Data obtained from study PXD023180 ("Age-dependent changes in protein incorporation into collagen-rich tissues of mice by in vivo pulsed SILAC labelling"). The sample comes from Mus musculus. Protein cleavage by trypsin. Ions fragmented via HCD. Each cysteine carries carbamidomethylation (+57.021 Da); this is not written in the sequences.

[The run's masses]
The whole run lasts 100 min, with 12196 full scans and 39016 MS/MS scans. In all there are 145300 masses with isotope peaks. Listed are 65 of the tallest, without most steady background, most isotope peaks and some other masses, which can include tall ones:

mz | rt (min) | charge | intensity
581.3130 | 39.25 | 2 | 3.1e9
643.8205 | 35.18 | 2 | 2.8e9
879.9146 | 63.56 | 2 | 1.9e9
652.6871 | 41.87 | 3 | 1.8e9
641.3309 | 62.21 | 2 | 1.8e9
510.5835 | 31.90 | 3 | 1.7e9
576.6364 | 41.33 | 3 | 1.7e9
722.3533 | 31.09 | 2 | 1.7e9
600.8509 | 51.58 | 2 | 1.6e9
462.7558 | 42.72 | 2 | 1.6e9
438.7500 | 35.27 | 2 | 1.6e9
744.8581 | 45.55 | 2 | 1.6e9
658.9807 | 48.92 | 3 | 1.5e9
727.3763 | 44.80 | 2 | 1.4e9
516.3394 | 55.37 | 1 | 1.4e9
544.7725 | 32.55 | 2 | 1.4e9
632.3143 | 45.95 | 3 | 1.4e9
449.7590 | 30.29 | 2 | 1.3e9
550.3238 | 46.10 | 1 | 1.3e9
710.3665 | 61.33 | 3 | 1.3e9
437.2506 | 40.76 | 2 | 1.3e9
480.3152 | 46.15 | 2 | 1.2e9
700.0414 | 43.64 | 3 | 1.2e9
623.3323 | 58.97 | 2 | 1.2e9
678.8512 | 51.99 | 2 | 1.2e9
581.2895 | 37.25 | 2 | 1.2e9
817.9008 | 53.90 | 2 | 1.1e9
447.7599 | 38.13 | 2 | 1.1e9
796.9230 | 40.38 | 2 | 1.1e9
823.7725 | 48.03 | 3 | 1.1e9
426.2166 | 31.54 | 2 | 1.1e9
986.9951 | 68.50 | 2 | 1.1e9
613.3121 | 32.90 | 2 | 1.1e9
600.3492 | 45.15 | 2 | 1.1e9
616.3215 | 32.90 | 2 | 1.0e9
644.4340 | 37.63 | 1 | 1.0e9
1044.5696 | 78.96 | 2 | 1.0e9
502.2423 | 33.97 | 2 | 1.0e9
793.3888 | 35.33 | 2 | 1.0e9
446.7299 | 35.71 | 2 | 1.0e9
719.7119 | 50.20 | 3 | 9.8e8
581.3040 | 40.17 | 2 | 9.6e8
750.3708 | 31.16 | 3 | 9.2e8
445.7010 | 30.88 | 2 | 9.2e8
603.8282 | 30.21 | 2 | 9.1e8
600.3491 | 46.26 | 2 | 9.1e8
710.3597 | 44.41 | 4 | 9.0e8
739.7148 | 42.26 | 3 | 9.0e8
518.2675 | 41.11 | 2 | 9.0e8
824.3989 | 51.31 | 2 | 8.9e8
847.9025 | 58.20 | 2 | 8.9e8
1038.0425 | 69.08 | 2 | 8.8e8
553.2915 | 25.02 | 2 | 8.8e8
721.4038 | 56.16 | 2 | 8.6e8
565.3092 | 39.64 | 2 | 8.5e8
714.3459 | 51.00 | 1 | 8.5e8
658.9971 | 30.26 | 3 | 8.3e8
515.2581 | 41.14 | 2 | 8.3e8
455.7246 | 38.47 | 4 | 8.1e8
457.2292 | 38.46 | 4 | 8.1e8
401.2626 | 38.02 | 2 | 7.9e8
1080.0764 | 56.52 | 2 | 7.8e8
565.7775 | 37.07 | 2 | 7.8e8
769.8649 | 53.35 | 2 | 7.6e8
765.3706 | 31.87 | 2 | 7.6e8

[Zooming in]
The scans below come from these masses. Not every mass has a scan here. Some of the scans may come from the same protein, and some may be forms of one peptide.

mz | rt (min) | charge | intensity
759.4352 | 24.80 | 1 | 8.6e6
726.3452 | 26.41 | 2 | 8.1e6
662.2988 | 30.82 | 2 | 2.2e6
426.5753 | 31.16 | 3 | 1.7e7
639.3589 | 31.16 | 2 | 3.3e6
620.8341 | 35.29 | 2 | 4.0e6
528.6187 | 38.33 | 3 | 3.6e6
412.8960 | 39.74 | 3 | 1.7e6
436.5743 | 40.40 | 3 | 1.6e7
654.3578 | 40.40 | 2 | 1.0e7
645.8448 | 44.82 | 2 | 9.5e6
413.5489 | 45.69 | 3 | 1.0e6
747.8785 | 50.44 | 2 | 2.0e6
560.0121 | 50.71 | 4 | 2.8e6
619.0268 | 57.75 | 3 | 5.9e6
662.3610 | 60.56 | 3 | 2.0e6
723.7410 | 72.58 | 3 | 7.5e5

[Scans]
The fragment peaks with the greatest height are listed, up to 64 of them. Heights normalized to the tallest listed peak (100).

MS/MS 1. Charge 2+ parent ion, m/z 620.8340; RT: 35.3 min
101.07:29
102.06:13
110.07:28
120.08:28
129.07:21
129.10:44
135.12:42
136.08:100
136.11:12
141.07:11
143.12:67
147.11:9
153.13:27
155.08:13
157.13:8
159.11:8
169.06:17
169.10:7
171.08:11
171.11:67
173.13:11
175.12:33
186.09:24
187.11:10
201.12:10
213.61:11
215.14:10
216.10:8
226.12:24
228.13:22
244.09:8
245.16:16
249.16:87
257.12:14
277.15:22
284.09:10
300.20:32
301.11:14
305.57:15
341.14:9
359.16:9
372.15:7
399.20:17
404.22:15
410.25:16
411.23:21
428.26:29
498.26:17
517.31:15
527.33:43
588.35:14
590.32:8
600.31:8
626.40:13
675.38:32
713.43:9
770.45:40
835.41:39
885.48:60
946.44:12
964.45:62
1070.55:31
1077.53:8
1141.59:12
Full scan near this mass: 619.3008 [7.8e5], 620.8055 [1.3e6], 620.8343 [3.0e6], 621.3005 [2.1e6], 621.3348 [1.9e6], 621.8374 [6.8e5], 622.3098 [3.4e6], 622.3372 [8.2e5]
Candidate: VAGQDGSVVQFK(+6)
Match confidence: confident
From: Small ubiquitin-related modifier 3 (Sumo3, Q9Z172) (or a close relative)
Ions assigned: Q immonium at 101.07 | F immonium at 120.08 | y1-H2O at 135.12 | y1-NH3 at 136.11 | a2 at 143.12 | y1 at 153.13 | b2 at 171.11 | b3 at 228.13 | internal AGQ at 257.12 | y2 at 300.20 | internal GQD at 301.11 | internal DGSV at 359.16 | internal AGQD at 372.15 | y3-H2O at 410.25 | y3-NH3 at 411.23 | y3 at 428.26 | y9-H2O++ at 498.26 | y4 at 527.33 | y5 at 626.40 | y6 at 713.43 | y7 at 770.45 | y8 at 885.48 | y10 at 1070.55 | y11 at 1141.59

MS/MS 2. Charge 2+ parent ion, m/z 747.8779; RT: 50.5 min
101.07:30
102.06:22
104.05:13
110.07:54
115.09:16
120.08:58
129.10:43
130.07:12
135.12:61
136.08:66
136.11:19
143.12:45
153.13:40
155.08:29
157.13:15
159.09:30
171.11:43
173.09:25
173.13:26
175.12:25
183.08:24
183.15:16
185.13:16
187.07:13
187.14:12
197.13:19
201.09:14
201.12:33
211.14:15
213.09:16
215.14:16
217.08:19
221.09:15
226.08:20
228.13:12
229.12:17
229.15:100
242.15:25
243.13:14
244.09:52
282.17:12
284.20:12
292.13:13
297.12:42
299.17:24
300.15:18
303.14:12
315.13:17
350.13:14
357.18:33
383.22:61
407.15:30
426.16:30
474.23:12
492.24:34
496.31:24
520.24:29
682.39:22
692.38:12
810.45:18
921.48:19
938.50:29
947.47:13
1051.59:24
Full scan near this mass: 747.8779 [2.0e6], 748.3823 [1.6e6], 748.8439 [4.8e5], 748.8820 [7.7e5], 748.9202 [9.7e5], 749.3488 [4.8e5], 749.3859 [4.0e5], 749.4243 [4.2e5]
Candidate: EANELQQWITEK(+6)
Match confidence: confident
From: Spectrin alpha chain, non-erythrocytic 1 (Sptan1, P16546)
Ions assigned: Q immonium at 101.07 | a1 at 102.06 | y1-H2O at 135.12 | y1-NH3 at 136.11 | y1 at 153.13 | W immonium at 159.09 | a2 at 173.09 | b2-H2O at 183.08 | b2 at 201.09 | y2 at 282.17 | b3-H2O at 297.12 | b3 at 315.13 | internal NEL at 357.18 | y3 at 383.22 | b4-H2O at 426.16 | y4 at 496.31 | y5 at 682.39 | y6 at 810.45 | y7-NH3 at 921.48 | y7 at 938.50 | y8 at 1051.59

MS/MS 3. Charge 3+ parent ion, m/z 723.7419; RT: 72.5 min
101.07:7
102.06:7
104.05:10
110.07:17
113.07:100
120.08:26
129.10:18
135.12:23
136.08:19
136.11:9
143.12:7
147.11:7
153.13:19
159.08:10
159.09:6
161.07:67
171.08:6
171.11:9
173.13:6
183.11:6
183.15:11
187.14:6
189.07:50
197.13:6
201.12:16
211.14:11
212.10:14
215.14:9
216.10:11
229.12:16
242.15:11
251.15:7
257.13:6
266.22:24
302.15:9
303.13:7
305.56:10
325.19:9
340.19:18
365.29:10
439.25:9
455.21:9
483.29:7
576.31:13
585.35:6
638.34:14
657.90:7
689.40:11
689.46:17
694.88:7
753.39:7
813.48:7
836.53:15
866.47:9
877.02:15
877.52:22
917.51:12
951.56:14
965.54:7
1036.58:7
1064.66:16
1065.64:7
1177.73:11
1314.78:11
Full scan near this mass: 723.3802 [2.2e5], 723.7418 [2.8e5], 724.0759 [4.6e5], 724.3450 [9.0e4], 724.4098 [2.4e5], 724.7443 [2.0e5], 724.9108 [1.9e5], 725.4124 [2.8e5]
Candidate: GMLDPLEVHLLDFPNIVIK(+6)
Match confidence: confident
From: Pre-mRNA-processing-splicing factor 8 (Prpf8, Q99PV0)
Ions assigned: E immonium at 102.06 | M immonium at 104.05 | H immonium at 110.07 | F immonium at 120.08 | y1-H2O at 135.12 | y1-NH3 at 136.11 | y1 at 153.13 | a2 at 161.07 | b2 at 189.07 | y2 at 266.22 | b3 at 302.15 | internal PNI at 325.19 | internal PLE at 340.19 | y3 at 365.29 | internal LDPL at 439.25 | internal DPLE at 455.21 | internal PLEVH at 576.31 | y11++ at 657.90 | internal PLEVHL at 689.40 | y6 at 689.46 | y7 at 836.53 | y15++ at 877.02 | y15++ isotope at 877.52 | y8 at 951.56 | y10 at 1177.73 | y11 at 1314.78

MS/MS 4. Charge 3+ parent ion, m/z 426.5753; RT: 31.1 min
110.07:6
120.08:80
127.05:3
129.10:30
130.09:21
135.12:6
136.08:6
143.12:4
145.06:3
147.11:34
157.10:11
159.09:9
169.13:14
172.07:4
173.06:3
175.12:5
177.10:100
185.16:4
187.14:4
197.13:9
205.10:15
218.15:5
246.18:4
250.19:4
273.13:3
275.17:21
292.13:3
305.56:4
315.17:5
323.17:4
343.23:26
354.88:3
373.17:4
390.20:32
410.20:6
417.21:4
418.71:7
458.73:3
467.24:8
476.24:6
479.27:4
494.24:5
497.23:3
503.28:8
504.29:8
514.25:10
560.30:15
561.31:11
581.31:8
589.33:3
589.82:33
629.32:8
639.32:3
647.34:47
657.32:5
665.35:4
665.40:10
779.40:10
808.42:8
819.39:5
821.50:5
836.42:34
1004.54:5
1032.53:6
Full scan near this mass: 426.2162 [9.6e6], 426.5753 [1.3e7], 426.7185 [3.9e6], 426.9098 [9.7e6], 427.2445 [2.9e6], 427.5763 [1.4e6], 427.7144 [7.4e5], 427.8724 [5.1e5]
Candidate: VGNWRPPQPVK
Match confidence: confident
From: Carbonic anhydrase 3 (Ca3, P16015)
Ions assigned: a2 at 129.10 | y1-NH3 at 130.09 | y1 at 147.11 | b2 at 157.10 | W immonium at 159.09 | y2 at 246.18 | internal PPQ at 323.17 | y3 at 343.23 | internal RPPQ at 479.27 | y8++ at 504.29 | internal GNWR at 514.25 | y9++ at 561.31 | y10-NH3++ at 581.31 | y10++ at 589.82 | y6 at 665.40 | y7 at 821.50 | a9 at 1004.54 | b9 at 1032.53

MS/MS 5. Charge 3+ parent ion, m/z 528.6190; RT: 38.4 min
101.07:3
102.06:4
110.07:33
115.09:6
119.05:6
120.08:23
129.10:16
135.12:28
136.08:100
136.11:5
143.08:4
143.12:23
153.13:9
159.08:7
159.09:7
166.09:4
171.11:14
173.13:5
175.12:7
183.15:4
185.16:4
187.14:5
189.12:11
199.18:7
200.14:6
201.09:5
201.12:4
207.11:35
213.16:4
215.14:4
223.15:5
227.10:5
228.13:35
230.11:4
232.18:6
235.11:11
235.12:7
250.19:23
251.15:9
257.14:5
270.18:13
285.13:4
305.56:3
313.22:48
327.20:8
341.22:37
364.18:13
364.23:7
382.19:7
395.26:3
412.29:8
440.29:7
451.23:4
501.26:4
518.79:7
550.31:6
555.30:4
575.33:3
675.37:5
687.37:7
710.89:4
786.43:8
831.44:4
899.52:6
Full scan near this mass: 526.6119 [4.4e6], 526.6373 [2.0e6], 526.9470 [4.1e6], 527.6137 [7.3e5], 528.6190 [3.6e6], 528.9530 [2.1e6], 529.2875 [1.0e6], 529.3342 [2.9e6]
Candidate: YAAELHLVHWNPK(+6)
Match confidence: confident
From: Carbonic anhydrase 3 (Ca3, P16015)
Ions assigned: E immonium at 102.06 | H immonium at 110.07 | y1-H2O at 135.12 | Y immonium at 136.08 | y1-NH3 at 136.11 | y1 at 153.13 | W immonium at 159.09 | a2 at 207.11 | y2-H2O at 232.18 | b2 at 235.11 | y2 at 250.19 | y3 at 364.23 | internal AELH at 451.23 | y8++ at 518.79 | y4 at 550.31 | y9++ at 575.33 | y11++ at 675.37 | y5 at 687.37 | y12++ at 710.89 | y6 at 786.43 | y7 at 899.52

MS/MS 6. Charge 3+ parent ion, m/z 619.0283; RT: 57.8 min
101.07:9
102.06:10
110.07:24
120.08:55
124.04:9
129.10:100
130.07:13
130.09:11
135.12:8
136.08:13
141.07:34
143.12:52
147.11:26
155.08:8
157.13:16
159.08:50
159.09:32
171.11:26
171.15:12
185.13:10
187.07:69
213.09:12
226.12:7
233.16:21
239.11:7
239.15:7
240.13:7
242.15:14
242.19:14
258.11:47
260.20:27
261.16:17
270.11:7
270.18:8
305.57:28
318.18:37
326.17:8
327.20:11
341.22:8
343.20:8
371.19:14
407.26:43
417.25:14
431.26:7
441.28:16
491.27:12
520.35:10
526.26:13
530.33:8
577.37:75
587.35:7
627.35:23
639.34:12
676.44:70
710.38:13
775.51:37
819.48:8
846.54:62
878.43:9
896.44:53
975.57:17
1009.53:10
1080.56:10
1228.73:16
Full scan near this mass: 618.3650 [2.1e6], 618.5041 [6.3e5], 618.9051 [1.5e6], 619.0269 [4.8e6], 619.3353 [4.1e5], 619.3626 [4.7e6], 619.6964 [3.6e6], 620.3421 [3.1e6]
Candidate: GEALKQPDGIAVVGIFLK
Match confidence: confident
From: Carbonic anhydrase 3 (Ca3, P16015)
Ions assigned: Q immonium at 101.07 | E immonium at 102.06 | F immonium at 120.08 | y1-H2O at 129.10 | y1-NH3 at 130.09 | internal GI-CO at 143.12 | y1 at 147.11 | internal AL-CO at 157.13 | a2 at 159.08 | internal GI at 171.11 | internal AL at 185.13 | b2 at 187.07 | internal PD at 213.09 | internal QP at 226.12 | internal IF-CO at 233.16 | internal GIA at 242.15 | y2-H2O at 242.19 | b3 at 258.11 | y2 at 260.20 | internal IF at 261.16 | internal PDG at 270.11 | internal AVV at 270.18 | internal GIF at 318.18 | internal AVVG at 327.20 | internal GIAV at 341.22 | a4 at 343.20 | b4 at 371.19 | y3 at 407.26 | internal VGIF at 417.25 | internal GIFL at 431.26 | internal ALKQ at 441.28 | y4 at 520.35 | y5 at 577.37 | b6 at 627.35 | y6 at 676.44 | y7 at 775.51 | y8 at 846.54 | b9-H2O at 878.43 | b9 at 896.44 | b10 at 1009.53 | b11 at 1080.56 | y12 at 1228.73

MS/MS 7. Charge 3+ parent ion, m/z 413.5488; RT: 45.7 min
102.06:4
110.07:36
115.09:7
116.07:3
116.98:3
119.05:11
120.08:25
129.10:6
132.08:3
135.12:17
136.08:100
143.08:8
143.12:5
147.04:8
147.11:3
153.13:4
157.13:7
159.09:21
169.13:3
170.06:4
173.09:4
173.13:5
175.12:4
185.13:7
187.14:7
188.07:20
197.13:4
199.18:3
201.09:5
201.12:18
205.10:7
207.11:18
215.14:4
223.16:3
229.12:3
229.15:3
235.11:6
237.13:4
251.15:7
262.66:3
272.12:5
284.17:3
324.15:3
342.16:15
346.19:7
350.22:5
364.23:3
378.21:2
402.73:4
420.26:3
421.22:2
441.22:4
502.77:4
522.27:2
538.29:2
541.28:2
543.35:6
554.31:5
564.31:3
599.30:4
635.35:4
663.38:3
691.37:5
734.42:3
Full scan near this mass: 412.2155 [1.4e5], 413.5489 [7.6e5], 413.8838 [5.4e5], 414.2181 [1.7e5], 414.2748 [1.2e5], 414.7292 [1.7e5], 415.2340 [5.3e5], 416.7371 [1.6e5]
Relative to scan 5, this peptide measures about 345.21 Da lighter. Recurring here: scan 5's b2. Moved by the same mass, divided by the ion's charge: that scan's y4 to 205.10 (y1 here), y5 to 342.16 (y2 here), y6 to 441.22 (y3 here), y7 to 554.31 (y4 here), y8++ to 346.19 (y5++ here).
Candidate: YAAELHLVHW
Match confidence: confident
From: Carbonic anhydrase 3 (Ca3, P16015) (or a close relative)
Ions assigned: E immonium at 102.06 | H immonium at 110.07 | internal AA-CO at 115.09 | Y immonium at 136.08 | internal AA at 143.08 | W immonium at 159.09 | internal AE-CO at 173.09 | internal AE at 201.09 | y1 at 205.10 | a2 at 207.11 | internal LH-CO at 223.16 | b2 at 235.11 | internal VH at 237.13 | internal LH at 251.15 | internal AAE at 272.12 | y2-H2O at 324.15 | y2 at 342.16 | y5++ at 346.19 | internal HLV at 350.22 | internal LHL at 364.23 | y6++ at 402.73 | y3 at 441.22 | y8++ at 502.77 | y9++ at 538.29 | y4 at 554.31 | y5 at 691.37

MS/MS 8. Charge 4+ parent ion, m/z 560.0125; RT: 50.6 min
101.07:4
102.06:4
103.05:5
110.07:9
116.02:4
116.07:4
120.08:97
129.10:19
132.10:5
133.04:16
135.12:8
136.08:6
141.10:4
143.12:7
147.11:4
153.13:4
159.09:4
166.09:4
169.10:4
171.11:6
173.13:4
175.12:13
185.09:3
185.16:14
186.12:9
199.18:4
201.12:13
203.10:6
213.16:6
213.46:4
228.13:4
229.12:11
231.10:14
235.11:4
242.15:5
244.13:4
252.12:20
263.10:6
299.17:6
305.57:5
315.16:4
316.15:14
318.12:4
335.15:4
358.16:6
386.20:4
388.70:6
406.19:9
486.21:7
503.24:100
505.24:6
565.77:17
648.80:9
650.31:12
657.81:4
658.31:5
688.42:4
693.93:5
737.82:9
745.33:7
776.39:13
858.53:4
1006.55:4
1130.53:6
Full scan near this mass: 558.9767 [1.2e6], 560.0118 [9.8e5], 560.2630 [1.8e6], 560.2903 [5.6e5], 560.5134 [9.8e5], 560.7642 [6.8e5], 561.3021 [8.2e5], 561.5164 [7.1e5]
Candidate: GKEAPFTHFDPSCLFPACR
Match confidence: confident
From: Carbonic anhydrase 3 (Ca3, P16015)
Ions assigned: E immonium at 102.06 | H immonium at 110.07 | F immonium at 120.08 | C(cam) immonium at 133.04 | b2-NH3 at 169.10 | y1 at 175.12 | b4-NH3++ at 185.09 | b2 at 186.12 | internal FD-CO at 235.11 | y4++ at 252.12 | internal FD at 263.10 | b3 at 315.16 | y2-NH3 at 318.12 | y2 at 335.15 | b4 at 386.20 | y3 at 406.19 | y4-NH3 at 486.21 | y4 at 503.24 | b10++ at 565.77 | b12-H2O++ at 648.80 | y5 at 650.31 | b12++ at 657.81 | b12++ isotope at 658.31 | b13++ at 737.82 | internal PFTHFD at 745.33 | b10 at 1130.53

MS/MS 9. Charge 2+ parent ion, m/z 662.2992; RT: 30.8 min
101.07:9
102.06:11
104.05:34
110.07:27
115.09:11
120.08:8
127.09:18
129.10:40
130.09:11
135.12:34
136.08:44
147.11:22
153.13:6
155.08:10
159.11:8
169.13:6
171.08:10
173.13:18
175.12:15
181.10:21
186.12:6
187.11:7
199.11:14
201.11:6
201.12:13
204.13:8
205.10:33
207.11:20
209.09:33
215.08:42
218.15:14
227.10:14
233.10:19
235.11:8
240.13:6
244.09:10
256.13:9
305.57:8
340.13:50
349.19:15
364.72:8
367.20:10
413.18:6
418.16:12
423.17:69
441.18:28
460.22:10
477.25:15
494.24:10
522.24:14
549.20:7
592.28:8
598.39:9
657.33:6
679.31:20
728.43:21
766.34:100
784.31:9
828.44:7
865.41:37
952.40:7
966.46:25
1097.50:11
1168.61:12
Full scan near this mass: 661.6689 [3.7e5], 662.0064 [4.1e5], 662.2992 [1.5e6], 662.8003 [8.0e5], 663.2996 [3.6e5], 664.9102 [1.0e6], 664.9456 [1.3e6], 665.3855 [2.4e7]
Candidate: EPMTVSSDQMAK
Match confidence: confident
From: Carbonic anhydrase 3 (Ca3, P16015)
Ions assigned: Q immonium at 101.07 | a1 at 102.06 | M immonium at 104.05 | y1-H2O at 129.10 | y1-NH3 at 130.09 | y1 at 147.11 | internal VS-CO at 159.11 | internal VS at 187.11 | a2 at 199.11 | y2-NH3 at 201.12 | internal MT-CO at 205.10 | b2-H2O at 209.09 | internal MT-H2O at 215.08 | y2 at 218.15 | b2 at 227.10 | internal MT at 233.10 | internal DQ at 244.09 | b3-H2O at 340.13 | y3 at 349.19 | internal SSDQ at 418.16 | b4-H2O at 441.18 | y4-NH3 at 460.22 | y4 at 477.25 | y5 at 592.28 | y6 at 679.31 | y7 at 766.34 | y8 at 865.41 | y9 at 966.46 | y10 at 1097.50

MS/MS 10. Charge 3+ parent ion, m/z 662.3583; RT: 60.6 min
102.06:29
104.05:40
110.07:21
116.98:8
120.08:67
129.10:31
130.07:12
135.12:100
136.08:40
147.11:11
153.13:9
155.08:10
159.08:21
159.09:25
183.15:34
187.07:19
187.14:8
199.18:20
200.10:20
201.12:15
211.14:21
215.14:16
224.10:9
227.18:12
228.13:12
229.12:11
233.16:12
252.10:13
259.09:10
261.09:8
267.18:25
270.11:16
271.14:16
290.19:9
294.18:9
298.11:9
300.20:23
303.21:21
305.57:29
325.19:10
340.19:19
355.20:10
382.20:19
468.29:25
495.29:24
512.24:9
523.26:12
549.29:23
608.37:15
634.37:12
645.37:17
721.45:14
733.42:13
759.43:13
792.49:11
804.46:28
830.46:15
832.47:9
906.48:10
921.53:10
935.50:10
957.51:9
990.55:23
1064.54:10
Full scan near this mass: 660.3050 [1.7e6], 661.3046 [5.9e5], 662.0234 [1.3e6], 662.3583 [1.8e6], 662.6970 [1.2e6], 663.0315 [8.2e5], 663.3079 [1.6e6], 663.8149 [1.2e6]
Candidate: K(+6)IEDLGAAMEEALILDNK(+6)
Match confidence: confident
From: Spectrin alpha chain, non-erythrocytic 1 (Sptan1, P16546)
Ions assigned: E immonium at 102.06 | M immonium at 104.05 | y1-H2O at 135.12 | y1 at 153.13 | y2 at 267.18 | b5-H2O++ at 294.18 | y3 at 382.20 | y4 at 495.29 | y5 at 608.37 | y6 at 721.45 | b7 at 733.42 | y7 at 792.49 | b8 at 804.46 | y8 at 921.53 | b9 at 935.50 | b10 at 1064.54

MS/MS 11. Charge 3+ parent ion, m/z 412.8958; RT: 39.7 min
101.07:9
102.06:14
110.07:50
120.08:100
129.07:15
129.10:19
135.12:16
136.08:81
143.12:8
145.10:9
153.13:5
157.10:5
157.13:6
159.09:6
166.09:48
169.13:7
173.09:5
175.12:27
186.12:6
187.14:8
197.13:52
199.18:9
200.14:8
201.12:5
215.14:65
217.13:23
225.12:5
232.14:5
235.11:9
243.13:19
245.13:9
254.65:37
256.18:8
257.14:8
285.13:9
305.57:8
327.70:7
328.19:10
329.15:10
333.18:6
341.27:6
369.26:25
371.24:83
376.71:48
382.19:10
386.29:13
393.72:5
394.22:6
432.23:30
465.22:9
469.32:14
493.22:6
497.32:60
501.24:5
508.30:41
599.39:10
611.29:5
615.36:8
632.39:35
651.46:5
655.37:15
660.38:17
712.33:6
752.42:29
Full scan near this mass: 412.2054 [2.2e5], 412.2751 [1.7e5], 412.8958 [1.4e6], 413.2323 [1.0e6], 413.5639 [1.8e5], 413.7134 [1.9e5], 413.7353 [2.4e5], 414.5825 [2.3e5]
Candidate: EILEPFHPVR
Match confidence: confident
From: NADH dehydrogenase [ubiquinone] 1 subunit C2 (Ndufc2, Q9CQ54)
Ions assigned: a1 at 102.06 | H immonium at 110.07 | F immonium at 120.08 | internal PV-CO at 169.13 | y1 at 175.12 | y3++ at 186.12 | internal PV at 197.13 | a2 at 215.14 | internal PF-CO at 217.13 | b2-H2O at 225.12 | b2 at 243.13 | internal PF at 245.13 | y4++ at 254.65 | y2-H2O at 256.18 | internal FH-CO at 257.14 | internal FH at 285.13 | y5++ at 328.19 | y3 at 371.24 | y6++ at 376.71 | internal PFH at 382.19 | y7-H2O++ at 432.23 | y4 at 508.30 | y5 at 655.37 | y6 at 752.42

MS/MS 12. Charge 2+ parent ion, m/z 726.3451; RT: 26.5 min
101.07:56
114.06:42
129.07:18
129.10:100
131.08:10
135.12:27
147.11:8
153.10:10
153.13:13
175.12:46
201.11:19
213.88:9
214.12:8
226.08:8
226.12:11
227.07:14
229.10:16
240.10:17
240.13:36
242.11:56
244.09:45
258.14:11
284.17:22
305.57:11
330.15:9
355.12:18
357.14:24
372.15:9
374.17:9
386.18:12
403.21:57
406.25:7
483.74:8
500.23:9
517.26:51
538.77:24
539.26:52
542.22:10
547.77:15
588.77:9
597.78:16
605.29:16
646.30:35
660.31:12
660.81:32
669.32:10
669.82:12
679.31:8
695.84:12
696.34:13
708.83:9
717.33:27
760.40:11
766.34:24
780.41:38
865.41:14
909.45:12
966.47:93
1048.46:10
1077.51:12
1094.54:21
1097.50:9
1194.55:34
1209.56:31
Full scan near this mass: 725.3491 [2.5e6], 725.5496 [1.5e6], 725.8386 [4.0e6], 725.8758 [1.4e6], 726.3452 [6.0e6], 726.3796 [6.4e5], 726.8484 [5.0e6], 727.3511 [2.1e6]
Compared with scan 9, the neutral mass is about 128.09 Da heavier. The peaks in common include that scan's y1, y6, y7, y8 and y10.
Candidate: KEPMTVSSDQMAK
Match confidence: probable
From: Carbonic anhydrase 3 (Ca3, P16015)
Ions assigned: Q immonium at 101.07 | y1-H2O at 129.10 | y1 at 147.11 | b2-H2O at 240.13 | b2 at 258.14 | internal PMT at 330.15 | y11-H2O++ at 588.77 | y11++ at 597.78 | y6 at 679.31 | y7 at 766.34 | y8 at 865.41 | y10 at 1097.50 | y11 at 1194.55

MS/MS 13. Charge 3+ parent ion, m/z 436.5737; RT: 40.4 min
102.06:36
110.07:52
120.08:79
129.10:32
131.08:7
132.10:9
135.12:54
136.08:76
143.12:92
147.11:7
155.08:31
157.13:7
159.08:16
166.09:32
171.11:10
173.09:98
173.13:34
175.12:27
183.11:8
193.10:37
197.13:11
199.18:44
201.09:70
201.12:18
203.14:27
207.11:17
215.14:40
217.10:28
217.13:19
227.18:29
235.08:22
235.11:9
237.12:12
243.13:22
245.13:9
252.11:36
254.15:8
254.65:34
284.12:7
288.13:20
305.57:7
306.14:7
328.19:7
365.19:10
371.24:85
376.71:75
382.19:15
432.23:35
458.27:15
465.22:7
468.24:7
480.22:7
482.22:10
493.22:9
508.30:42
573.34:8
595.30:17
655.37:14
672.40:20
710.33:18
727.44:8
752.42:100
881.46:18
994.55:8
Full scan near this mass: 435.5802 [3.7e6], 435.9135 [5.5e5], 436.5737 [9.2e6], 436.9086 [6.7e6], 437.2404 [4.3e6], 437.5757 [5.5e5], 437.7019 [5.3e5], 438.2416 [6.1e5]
Against scan 11, this peptide measures about 71.03 Da heavier. Recurring here: scan 11's y1, y3, y4, y4++, y5, y5++, y6 and y6++.
Candidate: AEILEPFHPVR
Match confidence: confident
From: NADH dehydrogenase [ubiquinone] 1 subunit C2 (Ndufc2, Q9CQ54)
Ions assigned: E immonium at 102.06 | H immonium at 110.07 | F immonium at 120.08 | a2 at 173.09 | y1 at 175.12 | internal PV at 197.13 | internal IL-CO at 199.18 | b2 at 201.09 | internal EI-CO at 215.14 | internal PF-CO at 217.13 | internal IL at 227.18 | internal EI at 243.13 | internal PF at 245.13 | y4++ at 254.65 | y5++ at 328.19 | y3 at 371.24 | y6++ at 376.71 | internal PFH at 382.19 | y7-H2O++ at 432.23 | y4 at 508.30 | y5 at 655.37 | y6 at 752.42 | y7 at 881.46 | y8 at 994.55

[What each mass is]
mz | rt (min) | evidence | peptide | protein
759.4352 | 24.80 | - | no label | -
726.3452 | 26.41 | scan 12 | KEPMTVSSDQMAK | Ca3
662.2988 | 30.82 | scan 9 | EPMTVSSDQMAK | Ca3
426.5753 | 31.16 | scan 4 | VGNWRPPQPVK | Ca3
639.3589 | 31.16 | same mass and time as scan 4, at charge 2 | VGNWRPPQPVK | Ca3
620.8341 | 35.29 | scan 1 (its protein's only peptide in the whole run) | VAGQDGSVVQFK(+6) | Sumo3 (or a close relative) (rests on one peptide)
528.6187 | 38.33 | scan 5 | YAAELHLVHWNPK(+6) | Ca3
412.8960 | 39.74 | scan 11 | EILEPFHPVR | Ndufc2
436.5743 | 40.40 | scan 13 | AEILEPFHPVR | Ndufc2
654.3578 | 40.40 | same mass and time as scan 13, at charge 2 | AEILEPFHPVR | Ndufc2
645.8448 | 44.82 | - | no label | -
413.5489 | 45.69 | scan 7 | YAAELHLVHW | Ca3 (or a close relative)
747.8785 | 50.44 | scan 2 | EANELQQWITEK(+6) | Sptan1
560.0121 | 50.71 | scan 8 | GKEAPFTHFDPSCLFPACR | Ca3
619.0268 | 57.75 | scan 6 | GEALKQPDGIAVVGIFLK | Ca3
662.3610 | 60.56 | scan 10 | K(+6)IEDLGAAMEEALILDNK(+6) | Sptan1
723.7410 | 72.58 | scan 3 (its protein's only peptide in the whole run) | GMLDPLEVHLLDFPNIVIK(+6) | Prpf8 (rests on one peptide)

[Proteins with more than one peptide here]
- Scans 2 and 10: 2 peptides of Spectrin alpha chain, non-erythrocytic 1 (Sptan1, P16546). These scans cover residues 1099-1110 and 2264-2281 of its 2472 residues.
- Scans 4, 5, 6, 7, 8, 9 and 12: 7 peptides of Carbonic anhydrase 3 (Ca3, P16015). These scans cover residues 114-126, 131-148, 170-188, 212-224 and 241-251 of its 260 residues. 1 of the peptides could also come from a close relative.
- Scans 11 and 13: 2 peptides of NADH dehydrogenase [ubiquinone] 1 subunit C2 (Ndufc2, Q9CQ54). These scans cover residues 110-120 of its 120 residues.